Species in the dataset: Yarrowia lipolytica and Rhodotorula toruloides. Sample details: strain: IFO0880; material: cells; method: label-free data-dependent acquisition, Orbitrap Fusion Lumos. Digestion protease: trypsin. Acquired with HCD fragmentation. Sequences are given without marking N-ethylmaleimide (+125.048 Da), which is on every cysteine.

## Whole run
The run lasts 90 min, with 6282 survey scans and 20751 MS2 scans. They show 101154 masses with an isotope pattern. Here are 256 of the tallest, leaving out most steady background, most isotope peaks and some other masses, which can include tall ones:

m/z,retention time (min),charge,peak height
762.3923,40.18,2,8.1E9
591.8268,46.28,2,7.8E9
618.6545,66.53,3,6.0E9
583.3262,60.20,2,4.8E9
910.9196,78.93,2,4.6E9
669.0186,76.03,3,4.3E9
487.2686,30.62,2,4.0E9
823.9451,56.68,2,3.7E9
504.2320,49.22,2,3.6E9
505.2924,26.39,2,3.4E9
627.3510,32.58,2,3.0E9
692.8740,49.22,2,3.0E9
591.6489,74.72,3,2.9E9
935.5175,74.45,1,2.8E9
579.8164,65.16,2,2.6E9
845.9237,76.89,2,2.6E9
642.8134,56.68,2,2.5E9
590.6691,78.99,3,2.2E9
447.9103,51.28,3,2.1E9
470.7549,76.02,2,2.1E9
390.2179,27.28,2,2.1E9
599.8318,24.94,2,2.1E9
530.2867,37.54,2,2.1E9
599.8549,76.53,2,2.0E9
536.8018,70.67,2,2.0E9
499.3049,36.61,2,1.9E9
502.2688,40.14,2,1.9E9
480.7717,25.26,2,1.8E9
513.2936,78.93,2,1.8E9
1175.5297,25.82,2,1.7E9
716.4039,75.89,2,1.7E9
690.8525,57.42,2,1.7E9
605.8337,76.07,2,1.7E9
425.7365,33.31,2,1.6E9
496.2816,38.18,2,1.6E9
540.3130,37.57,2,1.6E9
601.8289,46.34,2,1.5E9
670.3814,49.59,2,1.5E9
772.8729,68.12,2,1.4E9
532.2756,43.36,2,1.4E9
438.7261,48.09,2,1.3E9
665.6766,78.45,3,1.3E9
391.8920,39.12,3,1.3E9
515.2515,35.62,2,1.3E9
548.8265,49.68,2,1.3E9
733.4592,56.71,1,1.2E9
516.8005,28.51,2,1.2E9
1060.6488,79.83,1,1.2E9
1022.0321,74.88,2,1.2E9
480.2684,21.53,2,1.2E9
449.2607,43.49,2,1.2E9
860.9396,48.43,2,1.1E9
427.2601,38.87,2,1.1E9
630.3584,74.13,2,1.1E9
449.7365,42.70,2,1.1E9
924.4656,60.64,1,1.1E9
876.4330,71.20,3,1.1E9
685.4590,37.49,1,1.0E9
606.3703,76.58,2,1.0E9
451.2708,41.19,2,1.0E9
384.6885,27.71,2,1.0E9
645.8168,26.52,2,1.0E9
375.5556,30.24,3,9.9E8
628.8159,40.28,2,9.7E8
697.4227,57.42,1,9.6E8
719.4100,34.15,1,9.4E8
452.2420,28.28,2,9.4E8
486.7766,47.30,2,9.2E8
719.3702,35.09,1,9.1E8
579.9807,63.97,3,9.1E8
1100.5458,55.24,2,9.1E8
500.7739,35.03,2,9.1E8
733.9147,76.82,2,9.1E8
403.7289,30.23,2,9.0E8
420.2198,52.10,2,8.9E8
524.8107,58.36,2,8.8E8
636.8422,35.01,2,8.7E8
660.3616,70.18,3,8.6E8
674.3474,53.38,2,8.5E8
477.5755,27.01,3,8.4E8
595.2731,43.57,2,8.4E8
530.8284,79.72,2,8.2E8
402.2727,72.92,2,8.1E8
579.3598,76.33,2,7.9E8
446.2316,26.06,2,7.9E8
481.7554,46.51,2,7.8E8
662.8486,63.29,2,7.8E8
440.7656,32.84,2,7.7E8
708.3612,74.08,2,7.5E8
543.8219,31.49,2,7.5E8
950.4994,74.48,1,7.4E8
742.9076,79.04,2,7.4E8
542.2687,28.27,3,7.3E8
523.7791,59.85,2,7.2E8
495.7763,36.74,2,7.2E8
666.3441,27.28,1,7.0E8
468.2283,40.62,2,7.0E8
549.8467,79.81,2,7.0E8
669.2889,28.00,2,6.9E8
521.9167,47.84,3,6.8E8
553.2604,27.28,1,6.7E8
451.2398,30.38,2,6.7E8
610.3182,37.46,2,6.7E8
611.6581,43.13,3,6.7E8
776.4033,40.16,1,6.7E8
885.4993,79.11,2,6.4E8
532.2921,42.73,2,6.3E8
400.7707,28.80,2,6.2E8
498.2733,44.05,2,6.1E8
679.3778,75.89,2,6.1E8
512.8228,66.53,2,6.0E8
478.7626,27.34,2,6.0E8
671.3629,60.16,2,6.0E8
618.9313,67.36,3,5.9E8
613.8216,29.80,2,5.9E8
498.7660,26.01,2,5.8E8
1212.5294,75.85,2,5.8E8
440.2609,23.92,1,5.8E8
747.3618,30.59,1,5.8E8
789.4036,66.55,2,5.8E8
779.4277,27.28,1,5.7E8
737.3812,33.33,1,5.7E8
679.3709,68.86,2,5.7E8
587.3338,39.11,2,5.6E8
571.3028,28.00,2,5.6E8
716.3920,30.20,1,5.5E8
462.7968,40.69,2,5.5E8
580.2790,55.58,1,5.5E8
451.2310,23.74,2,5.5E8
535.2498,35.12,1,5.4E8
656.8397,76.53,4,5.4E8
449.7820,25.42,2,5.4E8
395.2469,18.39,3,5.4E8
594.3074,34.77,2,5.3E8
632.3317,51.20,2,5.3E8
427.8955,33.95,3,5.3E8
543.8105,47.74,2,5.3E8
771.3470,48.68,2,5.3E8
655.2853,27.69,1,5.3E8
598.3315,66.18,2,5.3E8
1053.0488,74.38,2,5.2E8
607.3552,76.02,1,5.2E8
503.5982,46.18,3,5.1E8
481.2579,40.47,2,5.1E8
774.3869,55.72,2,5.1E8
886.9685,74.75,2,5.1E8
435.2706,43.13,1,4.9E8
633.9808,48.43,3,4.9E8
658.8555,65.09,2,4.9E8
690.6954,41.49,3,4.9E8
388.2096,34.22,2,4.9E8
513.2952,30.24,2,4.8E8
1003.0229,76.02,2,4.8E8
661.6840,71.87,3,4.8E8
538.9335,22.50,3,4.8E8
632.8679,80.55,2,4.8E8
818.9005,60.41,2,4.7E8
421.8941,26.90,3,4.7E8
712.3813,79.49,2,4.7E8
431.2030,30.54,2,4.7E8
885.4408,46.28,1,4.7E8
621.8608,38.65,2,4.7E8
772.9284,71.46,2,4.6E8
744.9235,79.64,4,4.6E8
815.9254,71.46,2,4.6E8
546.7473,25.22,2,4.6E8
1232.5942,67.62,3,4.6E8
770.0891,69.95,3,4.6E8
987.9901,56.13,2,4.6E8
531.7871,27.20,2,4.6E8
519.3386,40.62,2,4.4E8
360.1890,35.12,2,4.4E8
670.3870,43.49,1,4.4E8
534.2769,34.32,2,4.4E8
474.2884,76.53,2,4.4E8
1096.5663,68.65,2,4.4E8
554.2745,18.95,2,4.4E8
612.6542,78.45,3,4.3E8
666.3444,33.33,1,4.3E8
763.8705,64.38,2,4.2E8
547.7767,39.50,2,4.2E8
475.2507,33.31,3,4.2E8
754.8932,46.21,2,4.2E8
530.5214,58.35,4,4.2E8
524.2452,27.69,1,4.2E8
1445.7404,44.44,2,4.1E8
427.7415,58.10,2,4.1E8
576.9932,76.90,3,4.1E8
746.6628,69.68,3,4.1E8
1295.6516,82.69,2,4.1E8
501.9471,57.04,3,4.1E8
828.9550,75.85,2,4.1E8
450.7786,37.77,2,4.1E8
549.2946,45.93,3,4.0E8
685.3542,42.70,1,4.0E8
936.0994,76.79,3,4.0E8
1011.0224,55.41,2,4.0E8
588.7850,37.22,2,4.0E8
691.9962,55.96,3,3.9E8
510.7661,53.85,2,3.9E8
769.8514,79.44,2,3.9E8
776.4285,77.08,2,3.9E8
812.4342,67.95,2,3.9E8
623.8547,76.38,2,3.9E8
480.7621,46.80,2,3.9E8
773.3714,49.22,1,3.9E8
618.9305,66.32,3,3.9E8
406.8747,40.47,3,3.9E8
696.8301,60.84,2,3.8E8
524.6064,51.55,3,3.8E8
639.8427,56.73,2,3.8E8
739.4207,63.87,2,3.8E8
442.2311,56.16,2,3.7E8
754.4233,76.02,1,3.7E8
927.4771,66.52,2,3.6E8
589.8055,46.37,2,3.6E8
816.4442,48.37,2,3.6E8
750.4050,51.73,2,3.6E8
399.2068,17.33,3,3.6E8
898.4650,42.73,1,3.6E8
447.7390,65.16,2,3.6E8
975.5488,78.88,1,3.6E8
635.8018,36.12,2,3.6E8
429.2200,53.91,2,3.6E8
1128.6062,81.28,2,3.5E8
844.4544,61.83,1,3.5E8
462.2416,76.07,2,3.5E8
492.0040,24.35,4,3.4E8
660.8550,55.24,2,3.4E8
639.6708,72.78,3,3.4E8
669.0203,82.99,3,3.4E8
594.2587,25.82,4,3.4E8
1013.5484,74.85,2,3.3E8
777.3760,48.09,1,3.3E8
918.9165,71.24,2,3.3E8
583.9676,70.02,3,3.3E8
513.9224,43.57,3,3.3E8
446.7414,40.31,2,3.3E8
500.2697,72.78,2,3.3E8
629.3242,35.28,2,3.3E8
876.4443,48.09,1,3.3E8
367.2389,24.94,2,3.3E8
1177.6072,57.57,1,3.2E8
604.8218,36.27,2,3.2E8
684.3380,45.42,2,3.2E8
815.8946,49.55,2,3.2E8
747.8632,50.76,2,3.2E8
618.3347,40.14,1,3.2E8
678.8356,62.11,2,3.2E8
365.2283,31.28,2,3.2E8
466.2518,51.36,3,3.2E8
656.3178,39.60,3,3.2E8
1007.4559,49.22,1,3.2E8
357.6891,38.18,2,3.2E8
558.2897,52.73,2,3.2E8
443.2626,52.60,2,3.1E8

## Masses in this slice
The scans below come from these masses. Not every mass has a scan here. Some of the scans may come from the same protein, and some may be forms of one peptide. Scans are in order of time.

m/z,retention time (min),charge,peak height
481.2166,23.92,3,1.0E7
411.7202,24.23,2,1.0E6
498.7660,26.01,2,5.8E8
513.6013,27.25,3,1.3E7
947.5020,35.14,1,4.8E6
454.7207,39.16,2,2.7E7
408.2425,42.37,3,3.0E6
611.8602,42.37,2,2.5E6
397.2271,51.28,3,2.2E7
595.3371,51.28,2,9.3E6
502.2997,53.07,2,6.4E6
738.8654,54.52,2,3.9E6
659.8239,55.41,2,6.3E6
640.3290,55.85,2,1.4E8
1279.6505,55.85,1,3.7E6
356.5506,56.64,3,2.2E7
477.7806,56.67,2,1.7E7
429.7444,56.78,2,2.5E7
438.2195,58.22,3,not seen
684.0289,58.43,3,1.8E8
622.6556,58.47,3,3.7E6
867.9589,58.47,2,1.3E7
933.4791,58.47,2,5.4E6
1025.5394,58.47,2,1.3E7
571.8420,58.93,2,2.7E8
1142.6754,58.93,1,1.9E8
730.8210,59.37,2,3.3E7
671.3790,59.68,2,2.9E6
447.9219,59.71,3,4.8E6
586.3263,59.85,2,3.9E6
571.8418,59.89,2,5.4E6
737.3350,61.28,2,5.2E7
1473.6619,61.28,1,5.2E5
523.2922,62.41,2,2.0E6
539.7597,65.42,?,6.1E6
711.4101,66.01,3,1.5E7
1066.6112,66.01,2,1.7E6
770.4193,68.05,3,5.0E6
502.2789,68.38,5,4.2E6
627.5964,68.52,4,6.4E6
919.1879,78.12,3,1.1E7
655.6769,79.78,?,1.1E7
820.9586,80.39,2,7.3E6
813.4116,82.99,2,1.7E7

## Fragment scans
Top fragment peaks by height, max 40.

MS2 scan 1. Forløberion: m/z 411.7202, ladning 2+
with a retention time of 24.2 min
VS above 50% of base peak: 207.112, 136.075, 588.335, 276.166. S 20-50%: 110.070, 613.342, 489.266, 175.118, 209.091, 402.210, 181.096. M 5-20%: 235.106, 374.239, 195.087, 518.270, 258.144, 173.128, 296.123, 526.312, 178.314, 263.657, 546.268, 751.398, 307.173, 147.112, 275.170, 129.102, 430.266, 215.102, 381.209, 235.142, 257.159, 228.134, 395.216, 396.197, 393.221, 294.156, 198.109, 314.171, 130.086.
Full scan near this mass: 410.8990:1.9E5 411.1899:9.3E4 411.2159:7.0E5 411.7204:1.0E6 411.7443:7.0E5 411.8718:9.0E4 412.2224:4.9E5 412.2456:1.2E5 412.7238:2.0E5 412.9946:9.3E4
Rank 1: AYVDVQK (0.98)
Interpreted peaks:
ion	m/z
y1-H2O+	129.10
y1-NH3+	130.09
imm(Y)	136.08
y1+	147.11
a2+	207.11
internal VD	215.10
internal VQ	228.13
b2+	235.11
y2-H2O+	257.16
y2-NH3+	258.14
y2+	275.17
internal VDV	314.17
y3+	374.24
y4+	489.27
y5+	588.34
y6+	751.40

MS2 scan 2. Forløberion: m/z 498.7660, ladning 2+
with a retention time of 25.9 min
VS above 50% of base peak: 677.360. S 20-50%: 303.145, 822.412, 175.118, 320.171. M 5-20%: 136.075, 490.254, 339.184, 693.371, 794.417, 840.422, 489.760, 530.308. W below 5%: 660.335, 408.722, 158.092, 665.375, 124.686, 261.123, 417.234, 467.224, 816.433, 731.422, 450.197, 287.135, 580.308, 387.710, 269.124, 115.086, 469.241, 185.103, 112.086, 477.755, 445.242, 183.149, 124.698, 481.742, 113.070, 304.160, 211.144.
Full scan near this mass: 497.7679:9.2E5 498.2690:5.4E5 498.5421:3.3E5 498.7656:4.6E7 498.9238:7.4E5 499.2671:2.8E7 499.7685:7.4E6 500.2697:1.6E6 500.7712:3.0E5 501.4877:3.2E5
Rank 1: YRPLYER (0.99)
Interpreted peaks:
ion	m/z
imm(R-NH3)	112.09
imm(Y)	136.08
y1-NH3+	158.09
y1+	175.12
internal PL-CO	183.15
internal PL	211.14
y2-NH3+	287.14
b2-NH3+	303.15
y2+	304.16
b2+	320.17
y5++	339.18
y6-NH3++	408.72
y6++	417.23
y3-NH3+	450.20
y3+	467.22
prec-H2O++	489.76
prec-NH3++	490.25
b4+	530.31
y4+	580.31
y5-NH3+	660.34
a5+	665.38
y5+	677.36
b5+	693.37
a6+	794.42
y6-NH3+	816.43
b6+	822.41

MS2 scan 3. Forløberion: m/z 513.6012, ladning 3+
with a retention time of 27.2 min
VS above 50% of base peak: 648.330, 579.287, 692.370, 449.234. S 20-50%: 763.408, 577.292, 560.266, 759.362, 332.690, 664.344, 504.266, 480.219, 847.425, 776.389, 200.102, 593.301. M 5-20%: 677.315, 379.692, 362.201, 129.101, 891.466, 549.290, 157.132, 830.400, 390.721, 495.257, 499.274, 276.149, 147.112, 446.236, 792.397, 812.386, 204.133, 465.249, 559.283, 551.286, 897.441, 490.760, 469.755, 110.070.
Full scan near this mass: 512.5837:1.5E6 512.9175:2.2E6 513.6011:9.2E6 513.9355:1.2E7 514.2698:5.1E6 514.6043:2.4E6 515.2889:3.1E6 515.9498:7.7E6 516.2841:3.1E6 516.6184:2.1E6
Rank 1: VAGHDVIAQAQSGTGK (0.99)
Interpreted peaks:
ion	m/z
imm(H)	110.07
y1-H2O+	129.10
y1+	147.11
internal AQ	200.10
y2+	204.13
y4+	362.20
y8-H2O++	379.69
b9++	446.24
y5+	449.23
b5+	480.22
y6-H2O+	559.28
y6-NH3+	560.27
y6+	577.29
b6+	579.29
y7+	648.33
b7+	692.37
y8-NH3+	759.36
b8+	763.41
y8+	776.39
y9-NH3+	830.40
y9+	847.43
b9+	891.47

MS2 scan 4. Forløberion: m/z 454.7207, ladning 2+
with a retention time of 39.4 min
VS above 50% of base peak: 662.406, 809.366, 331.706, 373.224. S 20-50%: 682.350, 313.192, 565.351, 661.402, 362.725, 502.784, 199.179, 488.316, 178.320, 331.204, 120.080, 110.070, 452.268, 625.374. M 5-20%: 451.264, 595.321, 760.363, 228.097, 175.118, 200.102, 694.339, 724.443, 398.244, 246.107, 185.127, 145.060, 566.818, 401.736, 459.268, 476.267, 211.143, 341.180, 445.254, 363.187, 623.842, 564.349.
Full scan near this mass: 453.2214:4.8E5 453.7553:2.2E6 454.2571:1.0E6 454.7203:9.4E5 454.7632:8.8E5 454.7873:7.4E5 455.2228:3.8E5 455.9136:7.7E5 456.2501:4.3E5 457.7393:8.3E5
Rank 1: VDW[+31.9898]LTDK (0.40)
Interpreted peaks:
ion	m/z
y3+	363.19
y4+	476.27
y5+	694.34
y6+	809.37

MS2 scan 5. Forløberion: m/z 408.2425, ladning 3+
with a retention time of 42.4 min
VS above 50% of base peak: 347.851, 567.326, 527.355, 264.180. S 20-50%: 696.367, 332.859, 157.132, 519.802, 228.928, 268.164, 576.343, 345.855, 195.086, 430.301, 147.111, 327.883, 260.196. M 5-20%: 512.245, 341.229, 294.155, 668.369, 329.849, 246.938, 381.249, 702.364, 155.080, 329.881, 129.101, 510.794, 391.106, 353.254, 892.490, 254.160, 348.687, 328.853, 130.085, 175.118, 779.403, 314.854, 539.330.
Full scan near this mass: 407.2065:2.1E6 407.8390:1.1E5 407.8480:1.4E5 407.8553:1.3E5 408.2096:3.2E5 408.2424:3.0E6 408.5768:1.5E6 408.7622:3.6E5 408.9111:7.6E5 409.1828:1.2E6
Rank 1: ALRPEEPGLLK (0.99)
Interpreted peaks:
ion	m/z
y1-H2O+	129.10
y1-NH3+	130.09
y1+	147.11
internal PG	155.08
a2+	157.13
internal RP	254.16
y2+	260.20
y5++	264.18
internal PGL	268.16
b3+	341.23
b6++	348.69
internal PGLL	381.25
y4+	430.30
y9-H2O++	510.79
internal RPEE	512.25
y9++	519.80
y5+	527.36
a5+	539.33
b5+	567.33
y10++	576.34
a6+	668.37
b6+	696.37

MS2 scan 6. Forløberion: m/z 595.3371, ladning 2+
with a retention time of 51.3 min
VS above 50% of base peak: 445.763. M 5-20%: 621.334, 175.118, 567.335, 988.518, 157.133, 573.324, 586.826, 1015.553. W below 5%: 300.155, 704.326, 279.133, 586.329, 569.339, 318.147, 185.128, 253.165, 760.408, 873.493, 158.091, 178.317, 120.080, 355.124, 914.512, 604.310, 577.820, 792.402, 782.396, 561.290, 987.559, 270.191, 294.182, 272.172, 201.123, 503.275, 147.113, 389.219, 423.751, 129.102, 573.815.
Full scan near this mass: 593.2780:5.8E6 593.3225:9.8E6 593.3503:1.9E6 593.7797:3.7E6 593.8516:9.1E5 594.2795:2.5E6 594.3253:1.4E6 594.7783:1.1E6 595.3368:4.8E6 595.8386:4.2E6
Rank 1: ALDLRPTFTR (0.99)
Interpreted peaks:
ion	m/z
imm(F)	120.08
a2+	157.13
y1-NH3+	158.09
y1+	175.12
b2+	185.13
internal LR	270.19
b3+	300.16
y6++	389.22
y7++	445.76
y8++	503.28
b5+	569.34
prec-H2O++	586.33
prec-NH3++	586.83
y5-NH3+	604.31
y5+	621.33
y6-NH3+	760.41
y7-NH3+	873.49
b8+	914.51
a9+	987.56
y8-NH3+	988.52
b9+	1015.55

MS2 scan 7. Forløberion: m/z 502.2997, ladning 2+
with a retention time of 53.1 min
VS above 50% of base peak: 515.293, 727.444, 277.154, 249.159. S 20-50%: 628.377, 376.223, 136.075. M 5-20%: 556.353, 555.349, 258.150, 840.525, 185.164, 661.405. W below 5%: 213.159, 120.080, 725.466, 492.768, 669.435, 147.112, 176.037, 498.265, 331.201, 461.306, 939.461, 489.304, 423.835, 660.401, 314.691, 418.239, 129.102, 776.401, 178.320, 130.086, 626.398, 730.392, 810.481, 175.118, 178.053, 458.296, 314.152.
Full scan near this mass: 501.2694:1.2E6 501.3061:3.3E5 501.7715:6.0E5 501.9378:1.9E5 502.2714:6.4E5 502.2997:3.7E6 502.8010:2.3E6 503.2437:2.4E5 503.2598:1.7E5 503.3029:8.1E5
Rank 1: YLVIPAATR (0.99)
Interpreted peaks:
ion	m/z
imm(Y)	136.08
y1+	175.12
internal LV-CO	185.16
internal LV	213.16
a2+	249.16
y5++	258.15
b2+	277.15
y6++	314.69
b3+	376.22
y4+	418.24
b4+	489.30
y5-NH3+	498.27
y5+	515.29
y6+	628.38
y7+	727.44
y8+	840.53

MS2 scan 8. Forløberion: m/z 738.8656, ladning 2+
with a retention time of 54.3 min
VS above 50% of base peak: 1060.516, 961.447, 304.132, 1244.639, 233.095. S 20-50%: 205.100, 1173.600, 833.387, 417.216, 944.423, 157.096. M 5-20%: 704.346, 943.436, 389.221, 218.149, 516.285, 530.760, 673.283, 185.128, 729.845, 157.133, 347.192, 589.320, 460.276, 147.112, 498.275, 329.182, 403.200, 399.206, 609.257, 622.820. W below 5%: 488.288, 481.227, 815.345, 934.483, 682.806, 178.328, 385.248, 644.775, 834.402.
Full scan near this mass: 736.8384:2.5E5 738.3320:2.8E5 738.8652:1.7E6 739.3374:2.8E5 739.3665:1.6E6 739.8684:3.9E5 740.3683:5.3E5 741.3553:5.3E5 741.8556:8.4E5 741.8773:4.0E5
Rank 1: TMALVQEDELEAK (0.99)
Interpreted peaks:
ion	m/z
y1+	147.11
internal AL-CO	157.13
internal AL	185.13
a2+	205.10
y2+	218.15
b2+	233.10
b3+	304.13
y3-H2O+	329.18
y3+	347.19
a4+	389.22
b4-H2O+	399.21
b4+	417.22
y4+	460.28
y8++	481.23
a5+	488.29
b5-H2O+	498.28
b5+	516.29
y9++	530.76
y5+	589.32
y11++	622.82
y6+	704.35
y7+	833.39
y8-H2O+	943.44
y8-NH3+	944.42
y8+	961.45
y9+	1060.52
y10+	1173.60
y11+	1244.64

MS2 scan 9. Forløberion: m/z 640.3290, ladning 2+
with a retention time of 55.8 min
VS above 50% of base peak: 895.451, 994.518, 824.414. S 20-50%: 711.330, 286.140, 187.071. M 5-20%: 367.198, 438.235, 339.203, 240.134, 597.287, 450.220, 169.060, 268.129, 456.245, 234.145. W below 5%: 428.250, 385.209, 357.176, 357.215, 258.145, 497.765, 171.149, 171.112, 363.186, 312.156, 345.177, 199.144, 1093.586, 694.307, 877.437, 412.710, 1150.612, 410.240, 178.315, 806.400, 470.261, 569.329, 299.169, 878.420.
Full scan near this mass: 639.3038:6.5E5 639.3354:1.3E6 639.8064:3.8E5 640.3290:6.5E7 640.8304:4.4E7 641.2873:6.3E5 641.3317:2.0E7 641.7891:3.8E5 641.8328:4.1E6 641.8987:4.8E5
Rank 1: EGVVAINFSESK (0.99)
Interpreted peaks:
ion	m/z
b2-H2O+	169.06
internal VA	171.11
internal VV-CO	171.15
b2+	187.07
internal VV	199.14
y2+	234.15
a3+	258.15
b3-H2O+	268.13
b3+	286.14
internal AIN	299.17
y3-H2O+	345.18
a4+	357.22
y3+	363.19
b4-H2O+	367.20
b4+	385.21
y7++	412.71
a5+	428.25
b5-H2O+	438.24
y4+	450.22
b5+	456.25
y9++	497.77
b6+	569.33
y5+	597.29
y6-NH3+	694.31
y6+	711.33
y7-H2O+	806.40
y7+	824.41
y8-H2O+	877.44
y8-NH3+	878.42
y8+	895.45
y9+	994.52
y10+	1093.59
y11+	1150.61

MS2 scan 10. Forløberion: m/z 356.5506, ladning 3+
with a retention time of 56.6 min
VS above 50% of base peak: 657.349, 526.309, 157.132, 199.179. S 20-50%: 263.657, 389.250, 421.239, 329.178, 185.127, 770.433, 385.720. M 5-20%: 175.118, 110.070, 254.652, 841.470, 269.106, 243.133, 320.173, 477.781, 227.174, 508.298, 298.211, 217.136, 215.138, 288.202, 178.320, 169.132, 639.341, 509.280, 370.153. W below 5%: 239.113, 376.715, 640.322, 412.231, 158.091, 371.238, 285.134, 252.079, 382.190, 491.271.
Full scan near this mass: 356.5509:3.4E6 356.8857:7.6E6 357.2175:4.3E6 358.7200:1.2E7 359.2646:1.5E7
Rank 1: LLALMHTLR (0.99)
Interpreted peaks:
ion	m/z
imm(H)	110.07
internal LA-CO	157.13
y1-NH3+	158.09
y1+	175.12
internal LA	185.13
a2+	199.18
internal TL	215.14
b2+	227.17
internal HT	239.11
y4-H2O++	254.65
y4++	263.66
internal MH	269.11
y2+	288.20
b3+	298.21
y5-H2O++	320.17
y5++	329.18
internal MHT	370.15
y3-H2O+	371.24
y6-H2O++	376.72
internal LMH	382.19
y6++	385.72
y3+	389.25
y7-H2O++	412.23
y7++	421.24
y8++	477.78
y4-H2O+	508.30
y4-NH3+	509.28
y4+	526.31
y5-H2O+	639.34
y5-NH3+	640.32
y5+	657.35
y6+	770.43
y7+	841.47

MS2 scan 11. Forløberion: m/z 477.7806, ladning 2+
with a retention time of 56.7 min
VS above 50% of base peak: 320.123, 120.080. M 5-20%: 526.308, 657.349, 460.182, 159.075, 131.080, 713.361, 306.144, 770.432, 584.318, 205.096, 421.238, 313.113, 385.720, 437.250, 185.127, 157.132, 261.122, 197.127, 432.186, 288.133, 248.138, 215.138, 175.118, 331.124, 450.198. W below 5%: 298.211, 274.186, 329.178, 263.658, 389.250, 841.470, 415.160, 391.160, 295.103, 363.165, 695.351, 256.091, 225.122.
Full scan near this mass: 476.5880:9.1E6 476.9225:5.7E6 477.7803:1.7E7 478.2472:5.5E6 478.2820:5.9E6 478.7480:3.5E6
Against scan 10, this peptide measures about 113.08 Da lighter. The two peak together, so the shorter may have broken off the longer in the ion source. Shared peaks include scan 10's y4+, y4++, y5+, y5++, y6+, y6++, y7+ and y7++. Moved by the same mass: that scan's b3+ to 185.13 (b2+ here).
Rank 1: LALMHTLR (0.99)
Interpreted peaks:
ion	m/z
a2+	157.13
y1+	175.12
b2+	185.13
y4++	263.66
b3+	298.21
y5++	329.18
y6++	385.72
y3+	389.25
y7++	421.24
y4+	526.31
y5+	657.35
y6+	770.43
y7+	841.47

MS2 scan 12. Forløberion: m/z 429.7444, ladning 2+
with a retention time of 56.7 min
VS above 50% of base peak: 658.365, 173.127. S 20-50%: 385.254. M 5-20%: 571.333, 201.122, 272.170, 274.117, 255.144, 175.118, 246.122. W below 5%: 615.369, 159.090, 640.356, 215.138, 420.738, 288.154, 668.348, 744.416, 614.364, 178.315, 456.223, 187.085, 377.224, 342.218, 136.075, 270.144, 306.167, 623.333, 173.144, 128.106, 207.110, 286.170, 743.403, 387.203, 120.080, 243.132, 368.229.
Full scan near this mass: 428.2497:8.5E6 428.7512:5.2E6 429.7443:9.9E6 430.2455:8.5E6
Rank 1: LSSWLPR (0.98)
Interpreted peaks:
ion	m/z
imm(W)	159.09
a2+	173.13
y1+	175.12
b2+	201.12
internal SW-CO	246.12
y2-NH3+	255.14
b3-H2O+	270.14
y2+	272.17
internal SW	274.12
y4++	286.17
b3+	288.15
y3-NH3+	368.23
y3+	385.25
internal SWL	387.20
prec-H2O++	420.74
b4-H2O+	456.22
y4+	571.33
y5-H2O+	640.36
y5+	658.37

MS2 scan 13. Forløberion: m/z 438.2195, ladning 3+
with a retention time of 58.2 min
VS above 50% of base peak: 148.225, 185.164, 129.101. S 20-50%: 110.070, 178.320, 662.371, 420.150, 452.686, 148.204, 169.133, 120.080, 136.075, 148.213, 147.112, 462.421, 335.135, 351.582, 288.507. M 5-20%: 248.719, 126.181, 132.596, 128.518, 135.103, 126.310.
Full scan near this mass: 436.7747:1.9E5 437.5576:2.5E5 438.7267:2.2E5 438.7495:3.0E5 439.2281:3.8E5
Rank 1: unknown

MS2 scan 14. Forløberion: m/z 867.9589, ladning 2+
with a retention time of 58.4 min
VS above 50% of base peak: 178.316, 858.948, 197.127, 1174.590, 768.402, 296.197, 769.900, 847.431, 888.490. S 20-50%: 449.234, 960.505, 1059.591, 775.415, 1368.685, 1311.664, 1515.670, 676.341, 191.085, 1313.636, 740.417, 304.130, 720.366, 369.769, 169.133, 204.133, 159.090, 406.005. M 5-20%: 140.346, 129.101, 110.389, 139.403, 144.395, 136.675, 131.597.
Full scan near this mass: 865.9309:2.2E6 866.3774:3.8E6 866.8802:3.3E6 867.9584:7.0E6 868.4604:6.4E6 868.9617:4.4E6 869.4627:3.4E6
Compared with scan 3, the neutral mass is about 196.12 Da heavier. Recurring here: that scan's y2+, y5+ and y9+. Moved by the same mass: that scan's b5+ to 676.34 (b7+ here), b6+ to 775.42 (b8+ here), b7+ to 888.49 (b9+ here).
Rank 1: PVVAGHDVIAQAQSGTGK (0.99)
Interpreted peaks:
ion	m/z
y1-H2O+	129.10
a2+	169.13
b2+	197.13
y2+	204.13
b3+	296.20
y5+	449.23
b7+	676.34
y15++	720.37
y16++	769.90
b8+	775.42
y9+	847.43
prec-H2O++	858.95
b9+	888.49
y10+	960.51
y11+	1059.59
y12+	1174.59
y13+	1311.66
y14+	1368.69

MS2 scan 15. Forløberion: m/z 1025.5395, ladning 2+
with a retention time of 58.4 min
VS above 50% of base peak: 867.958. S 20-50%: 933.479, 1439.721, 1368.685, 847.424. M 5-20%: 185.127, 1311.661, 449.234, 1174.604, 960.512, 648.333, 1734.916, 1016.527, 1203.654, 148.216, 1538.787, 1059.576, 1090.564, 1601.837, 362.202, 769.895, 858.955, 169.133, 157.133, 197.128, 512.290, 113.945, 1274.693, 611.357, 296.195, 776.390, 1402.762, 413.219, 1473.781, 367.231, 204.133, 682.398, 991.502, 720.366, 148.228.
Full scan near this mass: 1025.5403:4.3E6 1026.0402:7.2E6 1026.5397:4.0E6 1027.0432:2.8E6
Compared with scan 14, this peptide measures about 315.16 Da heavier. The two peak together, so the shorter may have broken off the longer in the ion source. Recurring here: that scan's y9+, y10+, y11+, y12+, y13+, y14+, y15++ and y16++. Moved by the same mass: that scan's b2+ to 512.29 (b5+ here), b3+ to 611.36 (b6+ here), b7+ to 991.50 (b10+ here), b8+ to 1090.56 (b11+ here), b9+ to 1203.65 (b12+ here).
Rank 1: AIMPVVAGHDVIAQAQSGTGK (0.99)
Interpreted peaks:
ion	m/z
a2+	157.13
internal PV-CO	169.13
b2+	185.13
internal PV	197.13
y2+	204.13
internal PVV	296.20
y4+	362.20
internal PVVA	367.23
b4+	413.22
y5+	449.23
b5+	512.29
b6+	611.36
y7+	648.33
b7+	682.40
y15++	720.37
y16++	769.90
y8+	776.39
y9+	847.42
y18-H2O++	858.96
y18++	867.96
y19++	933.48
y10+	960.51
b10+	991.50
prec-H2O++	1016.53
y11+	1059.58
b11+	1090.56
y12+	1174.60
b12+	1203.65
b13+	1274.69
y13+	1311.66
y14+	1368.69
b14+	1402.76
y15+	1439.72
b15+	1473.78
y16+	1538.79
b16+	1601.84
y18+	1734.92

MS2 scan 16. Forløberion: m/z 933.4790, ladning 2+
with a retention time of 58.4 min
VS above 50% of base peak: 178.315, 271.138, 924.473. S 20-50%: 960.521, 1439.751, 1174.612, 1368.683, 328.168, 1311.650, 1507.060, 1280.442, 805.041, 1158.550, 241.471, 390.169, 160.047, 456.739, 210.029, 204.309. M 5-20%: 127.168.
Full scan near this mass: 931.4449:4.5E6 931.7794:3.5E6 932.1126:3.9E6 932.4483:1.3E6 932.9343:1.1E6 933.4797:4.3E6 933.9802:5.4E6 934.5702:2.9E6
Compared with scan 14, this peptide measures about 131.04 Da heavier. The two peak together, so the shorter may have broken off the longer in the ion source. Recurring here: scan 14's y10+, y12+, y13+ and y14+. Shifted by that mass: scan 14's b2+ to 328.17 (b3+ here).
Rank 1: MPVVAGHDVIAQAQSGTGK (0.90)
Interpreted peaks:
ion	m/z
internal AQA	271.14
b3+	328.17
prec-H2O++	924.47
y10+	960.52
y12+	1174.61
y13+	1311.65
y14+	1368.68
y15+	1439.75

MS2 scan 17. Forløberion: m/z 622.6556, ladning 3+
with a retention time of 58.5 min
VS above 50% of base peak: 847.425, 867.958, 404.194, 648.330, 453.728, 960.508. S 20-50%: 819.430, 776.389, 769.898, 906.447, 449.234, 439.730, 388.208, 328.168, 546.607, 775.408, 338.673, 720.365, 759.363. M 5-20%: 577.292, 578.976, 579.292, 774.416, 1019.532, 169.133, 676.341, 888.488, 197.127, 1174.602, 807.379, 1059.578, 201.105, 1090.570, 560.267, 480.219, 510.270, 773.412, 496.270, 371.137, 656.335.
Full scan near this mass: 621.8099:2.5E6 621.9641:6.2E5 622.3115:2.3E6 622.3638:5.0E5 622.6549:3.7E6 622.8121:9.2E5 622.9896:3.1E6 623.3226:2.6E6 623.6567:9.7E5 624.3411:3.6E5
Same neutral mass as scan 16, at another charge and at about the same time. The peaks in common include that scan's b3+, y10+ and y12+.
Rank 1: MPVVAGHDVIAQAQSGTGK (0.99)
Interpreted peaks:
ion	m/z
internal PV-CO	169.13
internal PV	197.13
a2+	201.11
b3+	328.17
b8++	404.19
y5+	449.23
b9++	453.73
b10++	510.27
y6-NH3+	560.27
y6+	577.29
y18+++	578.98
y12-NH3++	579.29
y7+	648.33
y13++	656.34
y15++	720.37
y8-NH3+	759.36
y16++	769.90
y8+	776.39
b8+	807.38
y17++	819.43
y9+	847.43
y18++	867.96
b9+	906.45
y10+	960.51
b10+	1019.53
y11+	1059.58
b11+	1090.57
y12+	1174.60

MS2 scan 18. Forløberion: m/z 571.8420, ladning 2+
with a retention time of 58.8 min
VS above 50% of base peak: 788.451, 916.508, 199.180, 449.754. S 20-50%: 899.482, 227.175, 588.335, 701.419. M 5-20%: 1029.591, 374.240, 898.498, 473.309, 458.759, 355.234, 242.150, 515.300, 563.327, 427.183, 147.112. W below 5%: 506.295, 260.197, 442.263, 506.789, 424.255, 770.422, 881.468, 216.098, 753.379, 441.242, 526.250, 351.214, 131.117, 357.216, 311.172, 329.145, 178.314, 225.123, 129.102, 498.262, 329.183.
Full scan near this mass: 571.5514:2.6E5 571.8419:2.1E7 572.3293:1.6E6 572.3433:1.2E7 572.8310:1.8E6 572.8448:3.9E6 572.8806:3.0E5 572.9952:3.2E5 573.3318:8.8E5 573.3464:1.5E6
Rank 1: ILQSIDVNLK (0.99)
Interpreted peaks:
ion	m/z
y1-H2O+	129.10
y1+	147.11
a2+	199.18
internal QS	216.10
b2+	227.18
internal LQ	242.15
y2+	260.20
internal LQS-H2O	311.17
internal DVN	329.15
internal LQS	329.18
y6++	351.21
b3+	355.23
y3-NH3+	357.22
y3+	374.24
b4-H2O+	424.26
b4+	442.26
y8-H2O++	449.75
y8++	458.76
y4+	473.31
y9-H2O++	506.30
y9-NH3++	506.79
y9++	515.30
prec-NH3++	563.33
y5+	588.34
y6+	701.42
y7+	788.45
y8-H2O+	898.50
y8-NH3+	899.48
y8+	916.51
y9+	1029.59

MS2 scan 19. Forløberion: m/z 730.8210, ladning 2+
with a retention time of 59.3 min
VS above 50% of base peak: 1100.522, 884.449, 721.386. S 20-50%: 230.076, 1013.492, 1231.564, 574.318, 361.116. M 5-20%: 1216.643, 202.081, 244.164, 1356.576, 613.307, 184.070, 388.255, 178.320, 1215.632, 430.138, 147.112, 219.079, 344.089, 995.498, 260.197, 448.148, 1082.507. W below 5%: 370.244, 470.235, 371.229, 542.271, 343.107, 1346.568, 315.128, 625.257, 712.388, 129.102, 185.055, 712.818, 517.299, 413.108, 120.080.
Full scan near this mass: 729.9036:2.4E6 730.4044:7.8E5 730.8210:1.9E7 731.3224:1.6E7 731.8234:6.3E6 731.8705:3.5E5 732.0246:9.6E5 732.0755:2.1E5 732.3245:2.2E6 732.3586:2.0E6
Rank 1: no reliable match

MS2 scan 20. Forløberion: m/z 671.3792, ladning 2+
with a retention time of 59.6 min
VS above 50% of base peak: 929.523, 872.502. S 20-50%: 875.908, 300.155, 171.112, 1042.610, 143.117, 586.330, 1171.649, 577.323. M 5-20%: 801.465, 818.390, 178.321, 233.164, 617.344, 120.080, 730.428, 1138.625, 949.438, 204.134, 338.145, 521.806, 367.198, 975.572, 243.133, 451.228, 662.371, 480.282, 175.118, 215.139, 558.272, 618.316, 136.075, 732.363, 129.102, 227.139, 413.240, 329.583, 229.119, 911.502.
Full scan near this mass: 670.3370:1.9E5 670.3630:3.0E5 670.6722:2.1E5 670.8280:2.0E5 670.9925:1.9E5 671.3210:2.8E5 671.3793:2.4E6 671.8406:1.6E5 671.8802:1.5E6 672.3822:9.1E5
Rank 1: AVELGAAIHLYGK (0.99)
Interpreted peaks:
ion	m/z
y1-H2O+	129.10
imm(Y)	136.08
a2+	143.12
b2+	171.11
y2+	204.13
internal EL-CO	215.14
internal VE	229.12
internal EL	243.13
b3+	300.16
y3+	367.20
b4+	413.24
y4+	480.28
y10++	521.81
y11-H2O++	577.32
y11++	586.33
y5+	617.34
prec-H2O++	662.37
y6+	730.43
y7+	801.47
y8+	872.50
y9+	929.52
b10+	975.57
y10+	1042.61
b11+	1138.63
y11+	1171.65

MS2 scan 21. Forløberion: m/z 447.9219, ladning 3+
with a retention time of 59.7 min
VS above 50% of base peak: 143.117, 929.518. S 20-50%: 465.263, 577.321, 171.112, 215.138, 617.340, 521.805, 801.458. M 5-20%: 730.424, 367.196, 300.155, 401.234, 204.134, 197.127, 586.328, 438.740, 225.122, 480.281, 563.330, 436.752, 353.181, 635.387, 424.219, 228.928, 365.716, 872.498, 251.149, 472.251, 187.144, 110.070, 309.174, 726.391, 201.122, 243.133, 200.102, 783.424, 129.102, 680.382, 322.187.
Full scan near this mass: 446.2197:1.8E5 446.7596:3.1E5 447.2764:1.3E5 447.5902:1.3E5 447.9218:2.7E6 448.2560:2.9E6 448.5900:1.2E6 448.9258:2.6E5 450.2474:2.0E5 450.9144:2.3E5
Same neutral mass as scan 20, at another charge and at about the same time. Shared peaks include scan 20's y4+, y5+, y6+, y7+, y8+, y9+, y10++ and y11++.
Rank 1: AVELGAAIHLYGK (0.99)
Interpreted peaks:
ion	m/z
imm(H)	110.07
y1-H2O+	129.10
a2+	143.12
b2+	171.11
internal GAA	200.10
y2+	204.13
internal EL-CO	215.14
internal EL-H2O	225.12
internal EL	243.13
internal IH	251.15
b3+	300.16
y5++	309.17
internal AIH	322.19
y6++	365.72
y3+	367.20
y7++	401.23
y8++	436.75
y9++	465.26
y4+	480.28
y10++	521.81
y11-H2O++	577.32
y11++	586.33
y5+	617.34
y6+	730.42
y7+	801.46
y8+	872.50
y9+	929.52

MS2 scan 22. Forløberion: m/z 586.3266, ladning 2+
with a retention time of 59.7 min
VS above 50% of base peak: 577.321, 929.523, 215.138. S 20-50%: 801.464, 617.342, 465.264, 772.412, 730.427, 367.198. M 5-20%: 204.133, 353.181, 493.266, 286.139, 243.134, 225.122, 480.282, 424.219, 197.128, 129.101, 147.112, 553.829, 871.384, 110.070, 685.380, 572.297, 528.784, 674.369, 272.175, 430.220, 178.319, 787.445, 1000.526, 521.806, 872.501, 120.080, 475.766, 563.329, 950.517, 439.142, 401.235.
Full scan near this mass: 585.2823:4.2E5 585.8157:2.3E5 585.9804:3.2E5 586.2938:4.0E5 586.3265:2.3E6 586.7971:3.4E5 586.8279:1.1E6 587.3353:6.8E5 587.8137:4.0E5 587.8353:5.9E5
Relative to scan 20, the neutral mass is about 170.11 Da lighter. Recurring here: scan 20's y3+, y4+, y5+, y6+, y7+, y8+, y9+ and y10++. Moved by the same mass: scan 20's b4+ to 243.13 (b2+ here).
Rank 1: ELGAAIHLYGK (0.99)
Interpreted peaks:
ion	m/z
imm(H)	110.07
y1-H2O+	129.10
y1+	147.11
y2+	204.13
a2+	215.14
b2-H2O+	225.12
b2+	243.13
b4-H2O+	353.18
y3+	367.20
y7++	401.24
b5-H2O+	424.22
y9++	465.26
y4+	480.28
y10++	521.81
prec-H2O++	577.32
y5+	617.34
b7-H2O+	674.37
y6+	730.43
b8-H2O+	787.45
y7+	801.46
y8+	872.50
y9+	929.52
b9-H2O+	950.52

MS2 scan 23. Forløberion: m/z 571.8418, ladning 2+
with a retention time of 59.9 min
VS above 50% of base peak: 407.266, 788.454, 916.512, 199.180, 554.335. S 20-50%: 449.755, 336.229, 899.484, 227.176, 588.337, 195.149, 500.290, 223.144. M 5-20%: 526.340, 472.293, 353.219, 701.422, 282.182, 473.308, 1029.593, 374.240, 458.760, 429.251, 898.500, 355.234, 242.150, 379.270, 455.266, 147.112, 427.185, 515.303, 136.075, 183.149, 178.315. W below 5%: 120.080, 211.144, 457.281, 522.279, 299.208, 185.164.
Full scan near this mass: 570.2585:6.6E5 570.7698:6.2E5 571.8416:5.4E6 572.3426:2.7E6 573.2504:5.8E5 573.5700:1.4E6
The same precursor as scan 18. Shared peaks include scan 18's y4+, y5+, y6+, y7+, y8+, y8++, y9+ and y9++.
Rank 1: ILQSIDVNLK (0.99)
Interpreted peaks:
ion	m/z
y1+	147.11
a2+	199.18
b2+	227.18
internal LQ	242.15
b3+	355.23
y3+	374.24
y8-H2O++	449.76
y8++	458.76
y4+	473.31
y9++	515.30
y5+	588.34
y6+	701.42
y7+	788.45
y8-H2O+	898.50
y8-NH3+	899.48
y8+	916.51
y9+	1029.59

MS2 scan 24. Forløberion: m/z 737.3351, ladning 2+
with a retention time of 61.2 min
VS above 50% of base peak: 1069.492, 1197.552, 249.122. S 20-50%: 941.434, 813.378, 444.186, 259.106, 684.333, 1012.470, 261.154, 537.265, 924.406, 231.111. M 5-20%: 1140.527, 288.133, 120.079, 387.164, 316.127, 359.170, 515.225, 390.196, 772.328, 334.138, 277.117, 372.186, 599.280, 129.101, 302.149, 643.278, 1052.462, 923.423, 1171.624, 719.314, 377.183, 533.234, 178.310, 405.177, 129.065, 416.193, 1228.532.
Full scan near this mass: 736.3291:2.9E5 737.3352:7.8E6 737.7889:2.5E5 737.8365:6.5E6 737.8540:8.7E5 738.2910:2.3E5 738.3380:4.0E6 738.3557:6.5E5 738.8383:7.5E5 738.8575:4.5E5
Rank 1: EFGAGAQEFFENK (0.99)
Interpreted peaks:
ion	m/z
imm(F)	120.08
internal GA	129.07
y1-H2O+	129.10
a2+	249.12
b2-H2O+	259.11
y2+	261.15
b2+	277.12
b3-H2O+	316.13
b3+	334.14
y3-H2O+	372.19
a4+	377.18
b4-H2O+	387.16
y3+	390.20
b4+	405.18
b5-H2O+	444.19
b6-H2O+	515.23
b6+	533.23
y4+	537.27
y11++	599.28
b7-H2O+	643.28
y5+	684.33
b8-H2O+	772.33
y6+	813.38
y7-H2O+	923.42
y7-NH3+	924.41
y7+	941.43
y8+	1012.47
y9-NH3+	1052.46
y9+	1069.49
y10+	1140.53
y11+	1197.55

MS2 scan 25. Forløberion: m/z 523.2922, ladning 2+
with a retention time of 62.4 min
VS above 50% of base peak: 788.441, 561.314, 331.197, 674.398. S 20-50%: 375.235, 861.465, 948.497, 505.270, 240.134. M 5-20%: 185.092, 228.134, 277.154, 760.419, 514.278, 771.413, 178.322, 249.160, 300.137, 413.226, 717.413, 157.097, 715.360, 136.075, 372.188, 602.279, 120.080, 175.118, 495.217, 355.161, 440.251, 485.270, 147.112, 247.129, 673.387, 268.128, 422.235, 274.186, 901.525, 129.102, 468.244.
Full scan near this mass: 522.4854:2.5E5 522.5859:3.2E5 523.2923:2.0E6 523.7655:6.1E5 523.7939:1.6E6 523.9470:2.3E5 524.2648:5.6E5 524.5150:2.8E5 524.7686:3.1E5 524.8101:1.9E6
Rank 1: GSINLWTVR (0.99)
Interpreted peaks:
ion	m/z
y1+	175.12
internal IN	228.13
b3-H2O+	240.13
y2+	274.19
b4-NH3+	355.16
b4+	372.19
y3+	375.24
b5-NH3+	468.24
b5+	485.27
y4+	561.31
y5+	674.40
y6-NH3+	771.41
y6+	788.44
y7+	901.53

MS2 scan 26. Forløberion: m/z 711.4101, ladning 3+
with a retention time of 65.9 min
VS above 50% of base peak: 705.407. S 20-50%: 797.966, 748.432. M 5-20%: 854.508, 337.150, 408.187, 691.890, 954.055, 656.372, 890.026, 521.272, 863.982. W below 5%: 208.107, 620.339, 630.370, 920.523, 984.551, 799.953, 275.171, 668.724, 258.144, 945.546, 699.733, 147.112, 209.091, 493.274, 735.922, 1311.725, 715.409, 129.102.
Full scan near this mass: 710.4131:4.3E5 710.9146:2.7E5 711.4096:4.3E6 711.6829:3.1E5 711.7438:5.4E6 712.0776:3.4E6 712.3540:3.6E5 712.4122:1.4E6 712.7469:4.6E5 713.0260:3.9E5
Rank 1: QPQALVLAPTRELAQQIQK (0.99)
Interpreted peaks:
ion	m/z
y1-H2O+	129.10
y1+	147.11
b2-H2O+	208.11
b2-NH3+	209.09
y2-NH3+	258.14
y2+	275.17
b3-NH3+	337.15
b4-NH3+	408.19
b5-NH3+	521.27
b6-NH3+	620.34
y11++	656.37
y18+++	668.72
y12++	691.89
prec-H2O+++	705.41
y6+	715.41
b14-H2O++	735.92
y13++	748.43
y14++	797.97
b15-H2O++	799.95
y15++	854.51
b16-H2O++	863.98
y16++	890.03
b17-H2O++	920.52
y17-NH3++	945.55
y17++	954.06
b18-H2O++	984.55
y11+	1311.73

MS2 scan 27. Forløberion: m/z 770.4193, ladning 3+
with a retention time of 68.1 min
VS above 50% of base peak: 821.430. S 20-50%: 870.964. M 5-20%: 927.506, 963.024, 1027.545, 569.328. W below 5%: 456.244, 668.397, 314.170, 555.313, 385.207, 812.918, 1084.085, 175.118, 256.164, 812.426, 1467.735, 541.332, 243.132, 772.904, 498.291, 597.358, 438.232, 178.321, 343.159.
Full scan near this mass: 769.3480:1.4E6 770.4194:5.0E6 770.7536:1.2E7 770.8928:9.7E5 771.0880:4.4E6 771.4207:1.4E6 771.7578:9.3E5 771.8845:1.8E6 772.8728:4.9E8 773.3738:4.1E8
Rank 1: AALEALVPASSLSSPSARPLTDR (0.45); alternatively AALEALVPTSSLSSPSARPLADR (0.40)
More than one peptide fits the precursor and some of the fragments.
Interpreted peaks, taking the likeliest candidate:
ion	m/z
y1+	175.12
internal LE	243.13
b3+	256.16
internal ALE	314.17
internal PASS	343.16
b4+	385.21
b5-H2O+	438.23
b5+	456.24
a6+	541.33
b6+	569.33
b7+	668.40
y15++	772.90
y16-H2O++	812.43
y16-NH3++	812.92
y16++	821.43
y17++	870.96
y18++	927.51
y19++	963.02
y20++	1027.55
y21++	1084.09

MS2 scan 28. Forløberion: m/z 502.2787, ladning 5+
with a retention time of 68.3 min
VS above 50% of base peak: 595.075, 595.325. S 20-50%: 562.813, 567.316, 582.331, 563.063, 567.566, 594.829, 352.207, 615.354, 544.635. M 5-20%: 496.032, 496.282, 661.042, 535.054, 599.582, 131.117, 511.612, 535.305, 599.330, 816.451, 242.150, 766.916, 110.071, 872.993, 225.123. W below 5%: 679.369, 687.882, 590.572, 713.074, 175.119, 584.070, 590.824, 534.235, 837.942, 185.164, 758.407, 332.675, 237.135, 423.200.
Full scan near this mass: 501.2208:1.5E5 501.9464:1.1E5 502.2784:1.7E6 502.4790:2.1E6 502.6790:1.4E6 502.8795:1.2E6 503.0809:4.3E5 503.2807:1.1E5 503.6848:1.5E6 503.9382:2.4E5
Rank 1: LQEGVHVIVGTPGRVFDMIQRR (0.90)
Interpreted peaks:
ion	m/z
imm(H)	110.07
y1+	175.12
b2-NH3+	225.12
b2+	242.15
b6++	332.68
y5++	352.21
internal EGVH	423.20
y13+++	511.61
y14+++	544.64
y15+++	582.33
y16+++	615.35
y17+++	661.04
y11-NH3++	679.37
y11++	687.88
y19+++	713.07
y13-NH3++	758.41
y13++	766.92
y14++	816.45
y15++	872.99

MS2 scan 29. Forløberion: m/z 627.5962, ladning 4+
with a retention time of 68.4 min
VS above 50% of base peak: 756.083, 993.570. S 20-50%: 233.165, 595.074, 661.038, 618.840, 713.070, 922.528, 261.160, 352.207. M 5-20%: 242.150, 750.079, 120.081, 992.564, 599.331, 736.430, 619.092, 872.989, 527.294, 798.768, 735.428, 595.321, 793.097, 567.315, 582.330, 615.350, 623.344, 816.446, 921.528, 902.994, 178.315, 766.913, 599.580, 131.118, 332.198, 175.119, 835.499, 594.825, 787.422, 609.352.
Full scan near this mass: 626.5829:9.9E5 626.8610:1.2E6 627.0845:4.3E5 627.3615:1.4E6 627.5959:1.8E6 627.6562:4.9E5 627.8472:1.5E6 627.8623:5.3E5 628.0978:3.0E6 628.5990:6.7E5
The same neutral mass as scan 28, at another charge and at about the same time. Shared peaks include scan 28's y5++, y13++, y14++, y15++, y15+++, y16+++, y17+++ and y19+++.
Rank 1: LQEGVHVIVGTPGRVFDMIQRR (0.99)
Interpreted peaks:
ion	m/z
imm(F)	120.08
y1+	175.12
b2+	242.15
y5++	352.21
b11++	567.32
y15+++	582.33
y21++++	599.33
y21++++ isotope	599.58
y16+++	615.35
prec-NH3++++	623.34
y17+++	661.04
y19+++	713.07
y20+++	756.08
y13++	766.91
y21+++	798.77
y14++	816.45
y15++	872.99
b17++	902.99
y16++	922.53

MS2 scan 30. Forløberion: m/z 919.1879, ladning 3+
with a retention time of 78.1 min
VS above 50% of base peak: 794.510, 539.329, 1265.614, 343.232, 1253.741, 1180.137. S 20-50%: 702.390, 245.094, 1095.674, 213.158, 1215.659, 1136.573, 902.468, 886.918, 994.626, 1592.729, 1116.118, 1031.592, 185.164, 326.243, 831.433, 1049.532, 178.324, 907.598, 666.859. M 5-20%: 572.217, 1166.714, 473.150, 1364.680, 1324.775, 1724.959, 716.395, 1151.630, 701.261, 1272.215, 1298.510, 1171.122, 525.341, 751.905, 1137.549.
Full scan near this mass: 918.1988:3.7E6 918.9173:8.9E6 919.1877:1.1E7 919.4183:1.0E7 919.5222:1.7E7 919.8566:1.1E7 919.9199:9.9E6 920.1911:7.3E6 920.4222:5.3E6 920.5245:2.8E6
Rank 1: VIIAGAGGAAHLPGM[+15.9949]VASATSLPVVGVPVK (0.99)
Interpreted peaks:
ion	m/z
a2+	185.16
b2+	213.16
b3+	326.24
y3+	343.23
b6+	525.34
y11-H2O++	539.33
b15++	666.86
b16++	716.40
b17++	751.91
y8+	794.51
y9+	907.60
y10+	994.63
b12+	1031.59
y11+	1095.67
y24++	1116.12
y25++	1151.63
y12+	1166.71
y26-H2O++	1171.12
y26++	1180.14
y27++	1215.66
y13+	1253.74
y28++	1272.22
y14+	1324.78
y18+	1724.96

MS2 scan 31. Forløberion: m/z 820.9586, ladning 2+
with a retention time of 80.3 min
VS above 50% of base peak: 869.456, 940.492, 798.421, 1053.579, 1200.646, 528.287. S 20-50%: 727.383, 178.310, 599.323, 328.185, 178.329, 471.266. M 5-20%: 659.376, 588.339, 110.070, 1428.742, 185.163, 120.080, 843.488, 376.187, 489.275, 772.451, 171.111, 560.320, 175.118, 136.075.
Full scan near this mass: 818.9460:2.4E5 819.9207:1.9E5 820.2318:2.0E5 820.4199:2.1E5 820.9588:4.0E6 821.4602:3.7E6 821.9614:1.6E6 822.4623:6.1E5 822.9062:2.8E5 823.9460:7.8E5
Rank 1: VIDLFLAAAQAGPQAR (0.99)
Interpreted peaks:
ion	m/z
imm(F)	120.08
y1+	175.12
a2+	185.16
b3+	328.19
internal DLF	376.19
y4+	471.27
y5+	528.29
b5+	588.34
y6+	599.32
y7+	727.38
b7+	772.45
y8+	798.42
b8+	843.49
y9+	869.46
y10+	940.49
y11+	1053.58
y12+	1200.65
y14+	1428.74

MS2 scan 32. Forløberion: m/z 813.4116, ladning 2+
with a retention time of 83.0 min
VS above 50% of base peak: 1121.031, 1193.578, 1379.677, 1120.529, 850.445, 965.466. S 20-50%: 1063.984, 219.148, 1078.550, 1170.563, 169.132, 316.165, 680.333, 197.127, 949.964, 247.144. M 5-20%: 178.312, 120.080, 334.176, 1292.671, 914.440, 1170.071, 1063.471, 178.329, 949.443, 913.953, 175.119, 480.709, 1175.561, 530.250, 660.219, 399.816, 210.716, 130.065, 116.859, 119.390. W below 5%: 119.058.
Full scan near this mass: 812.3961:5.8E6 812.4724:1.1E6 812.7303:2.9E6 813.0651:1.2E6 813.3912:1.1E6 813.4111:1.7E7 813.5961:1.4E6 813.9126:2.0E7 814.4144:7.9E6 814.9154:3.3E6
Rank 1: VFSVDLDGIQEFTR (0.99)
Interpreted peaks:
ion	m/z
imm(F)	120.08
y1+	175.12
a2+	219.15
b2+	247.14
b3-H2O+	316.17
b3+	334.18
y5+	680.33
y7+	850.45
y8+	965.47
y9+	1078.55
y10-H2O+	1175.56
y10+	1193.58
y12+	1379.68

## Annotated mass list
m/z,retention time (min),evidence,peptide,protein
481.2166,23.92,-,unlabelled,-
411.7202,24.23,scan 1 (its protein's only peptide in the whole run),AYVDVQK,RHTO0S06e00628g1_1 (A0A061AUQ5) (rests on one peptide)
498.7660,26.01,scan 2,YRPLYER,BY PROTMAP: gi|472580335|gb|EMS18145.1| nucleosome assembly protein 1-like 1 [Rhodosporidium toruloides NP11] gi|647398398|emb|CDR42257.1| RHTO0S06e11760g2_1 [Rhodosporidium toruloides] (A0A0K3CGQ9)
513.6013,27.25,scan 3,VAGHDVIAQAQSGTGK,ATP-dependent RNA helicase eIF4A (A0A0K3CGW5)
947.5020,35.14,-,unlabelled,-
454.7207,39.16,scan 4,VDW[+31.9898]LTDK (only a guess),"ATP-dependent RNA helicase eIF4A (A0A0K3CGW5), if the peptide is right"
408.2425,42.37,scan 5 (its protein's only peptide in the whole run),ALRPEEPGLLK,Mannosyltransferase (A0A0K3C8B8) (rests on one peptide)
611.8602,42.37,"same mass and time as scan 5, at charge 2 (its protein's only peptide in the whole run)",ALRPEEPGLLK,Mannosyltransferase (A0A0K3C8B8) (rests on one peptide)
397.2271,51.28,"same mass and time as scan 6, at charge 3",ALDLRPTFTR,Peroxisomal targeting signal receptor (A0A0K3CRU3)
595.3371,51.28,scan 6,ALDLRPTFTR,Peroxisomal targeting signal receptor (A0A0K3CRU3)
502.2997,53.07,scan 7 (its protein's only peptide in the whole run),YLVIPAATR,Voltage gated chloride channel domain-containing protein (A0A0K3CJH0) (rests on one peptide)
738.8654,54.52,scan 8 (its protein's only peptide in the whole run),TMALVQEDELEAK,DNA polymerase delta subunit 3 (A0A0K3CAE5) (rests on one peptide)
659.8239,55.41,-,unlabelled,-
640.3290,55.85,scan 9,EGVVAINFSESK,Methylenetetrahydrofolate dehydrogenase (A0A0K3CAM5)
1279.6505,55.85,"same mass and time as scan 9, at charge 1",EGVVAINFSESK,Methylenetetrahydrofolate dehydrogenase (A0A0K3CAM5)
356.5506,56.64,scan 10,LLALMHTLR,Class E vacuolar protein-sorting machinery protein HSE1 (A0A0K3C8K1)
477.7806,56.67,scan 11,LALMHTLR,Class E vacuolar protein-sorting machinery protein HSE1 (A0A0K3C8K1)
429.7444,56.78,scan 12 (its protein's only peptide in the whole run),LSSWLPR,Uncharacterized protein (A0A2T0AGA5) (rests on one peptide)
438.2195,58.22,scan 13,unlabelled,-
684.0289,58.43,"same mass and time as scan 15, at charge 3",AIMPVVAGHDVIAQAQSGTGK,ATP-dependent RNA helicase eIF4A (A0A0K3CGW5)
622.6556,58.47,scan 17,MPVVAGHDVIAQAQSGTGK,ATP-dependent RNA helicase eIF4A (A0A0K3CGW5)
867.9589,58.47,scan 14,PVVAGHDVIAQAQSGTGK,ATP-dependent RNA helicase eIF4A (A0A0K3CGW5)
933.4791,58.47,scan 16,MPVVAGHDVIAQAQSGTGK,ATP-dependent RNA helicase eIF4A (A0A0K3CGW5)
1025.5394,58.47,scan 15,AIMPVVAGHDVIAQAQSGTGK,ATP-dependent RNA helicase eIF4A (A0A0K3CGW5)
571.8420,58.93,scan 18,ILQSIDVNLK,ATP-dependent RNA helicase eIF4A (A0A0K3CGW5)
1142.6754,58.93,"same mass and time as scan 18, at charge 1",ILQSIDVNLK,ATP-dependent RNA helicase eIF4A (A0A0K3CGW5)
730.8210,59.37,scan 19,unlabelled,-
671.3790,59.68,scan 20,AVELGAAIHLYGK,Phosphoribosylaminoimidazole carboxylase (A0A2T0AFF2)
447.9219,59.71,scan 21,AVELGAAIHLYGK,Phosphoribosylaminoimidazole carboxylase (A0A2T0AFF2)
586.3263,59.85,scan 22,ELGAAIHLYGK,Phosphoribosylaminoimidazole carboxylase (A0A2T0AFF2)
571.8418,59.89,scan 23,ILQSIDVNLK,ATP-dependent RNA helicase eIF4A (A0A0K3CGW5)
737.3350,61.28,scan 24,EFGAGAQEFFENK,BY PROTMAP: gi|472580335|gb|EMS18145.1| nucleosome assembly protein 1-like 1 [Rhodosporidium toruloides NP11] gi|647398398|emb|CDR42257.1| RHTO0S06e11760g2_1 [Rhodosporidium toruloides] (A0A0K3CGQ9)
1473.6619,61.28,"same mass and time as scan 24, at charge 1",EFGAGAQEFFENK,BY PROTMAP: gi|472580335|gb|EMS18145.1| nucleosome assembly protein 1-like 1 [Rhodosporidium toruloides NP11] gi|647398398|emb|CDR42257.1| RHTO0S06e11760g2_1 [Rhodosporidium toruloides] (A0A0K3CGQ9)
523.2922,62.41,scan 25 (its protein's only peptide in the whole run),GSINLWTVR,WD40-repeat-containing domain protein (A0A2T0A943) (rests on one peptide)
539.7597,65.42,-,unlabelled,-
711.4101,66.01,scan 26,QPQALVLAPTRELAQQIQK,ATP-dependent RNA helicase eIF4A (A0A0K3CGW5)
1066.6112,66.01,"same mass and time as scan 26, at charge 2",QPQALVLAPTRELAQQIQK,ATP-dependent RNA helicase eIF4A (A0A0K3CGW5)
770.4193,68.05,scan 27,AALEALVPASSLSSPSARPLTDR (only a guess),"Phosphoribosylaminoimidazole carboxylase (A0A2T0AFF2), if the peptide is right"
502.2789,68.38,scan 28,LQEGVHVIVGTPGRVFDMIQRR,ATP-dependent RNA helicase eIF4A (A0A0K3CGW5)
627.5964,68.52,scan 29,LQEGVHVIVGTPGRVFDMIQRR,ATP-dependent RNA helicase eIF4A (A0A0K3CGW5)
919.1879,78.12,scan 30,VIIAGAGGAAHLPGM[+15.9949]VASATSLPVVGVPVK,Phosphoribosylaminoimidazole carboxylase (A0A2T0AFF2)
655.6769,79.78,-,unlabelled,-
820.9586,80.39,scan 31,VIDLFLAAAQAGPQAR,Peroxisomal targeting signal receptor (A0A0K3CRU3)
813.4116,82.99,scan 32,VFSVDLDGIQEFTR,Methylenetetrahydrofolate dehydrogenase (A0A0K3CAM5)

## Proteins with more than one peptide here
- Scans 2 and 24: 2 peptides of BY PROTMAP: gi|472580335|gb|EMS18145.1| nucleosome assembly protein 1-like 1 [Rhodosporidium toruloides NP11] gi|647398398|emb|CDR42257.1| RHTO0S06e11760g2_1 [Rhodosporidium toruloides] (FGENESH: predicted gene_3.653, A0A0K3CGQ9). These scans cover residues 134-140 and 253-265 of its 436 residues.
- Scans 3, 14, 15, 16, 17, 18, 23, 26, 28 and 29: 7 peptides of ATP-dependent RNA helicase eIF4A (FGENESH: predicted gene_4.63, A0A0K3CGW5). These scans cover residues 73-93, 101-129 and 158-179 of its 416 residues. Scan 4 may belong here too.
- Scans 6 and 31: 2 peptides of Peroxisomal targeting signal receptor (FGENESH: predicted gene_11.243, A0A0K3CRU3). These scans cover residues 502-517 and 590-599 of its 694 residues.
- Scans 9 and 32: 2 peptides of Methylenetetrahydrofolate dehydrogenase (FGENESH: predicted gene_2.630, A0A0K3CAM5). These scans cover residues 260-273 and 328-339 of its 387 residues.
- Scans 10 and 11: 2 peptides of Class E vacuolar protein-sorting machinery protein HSE1 (FGENESH: predicted gene_1.808, A0A0K3C8K1). These scans cover residues 309-317 of its 744 residues.
- Scans 20, 21, 22 and 30: 3 peptides of Phosphoribosylaminoimidazole carboxylase (AAT19DRAFT_12132, A0A2T0AFF2). These scans cover residues 408-420 and 537-566 of its 648 residues. Scan 27 may belong here too.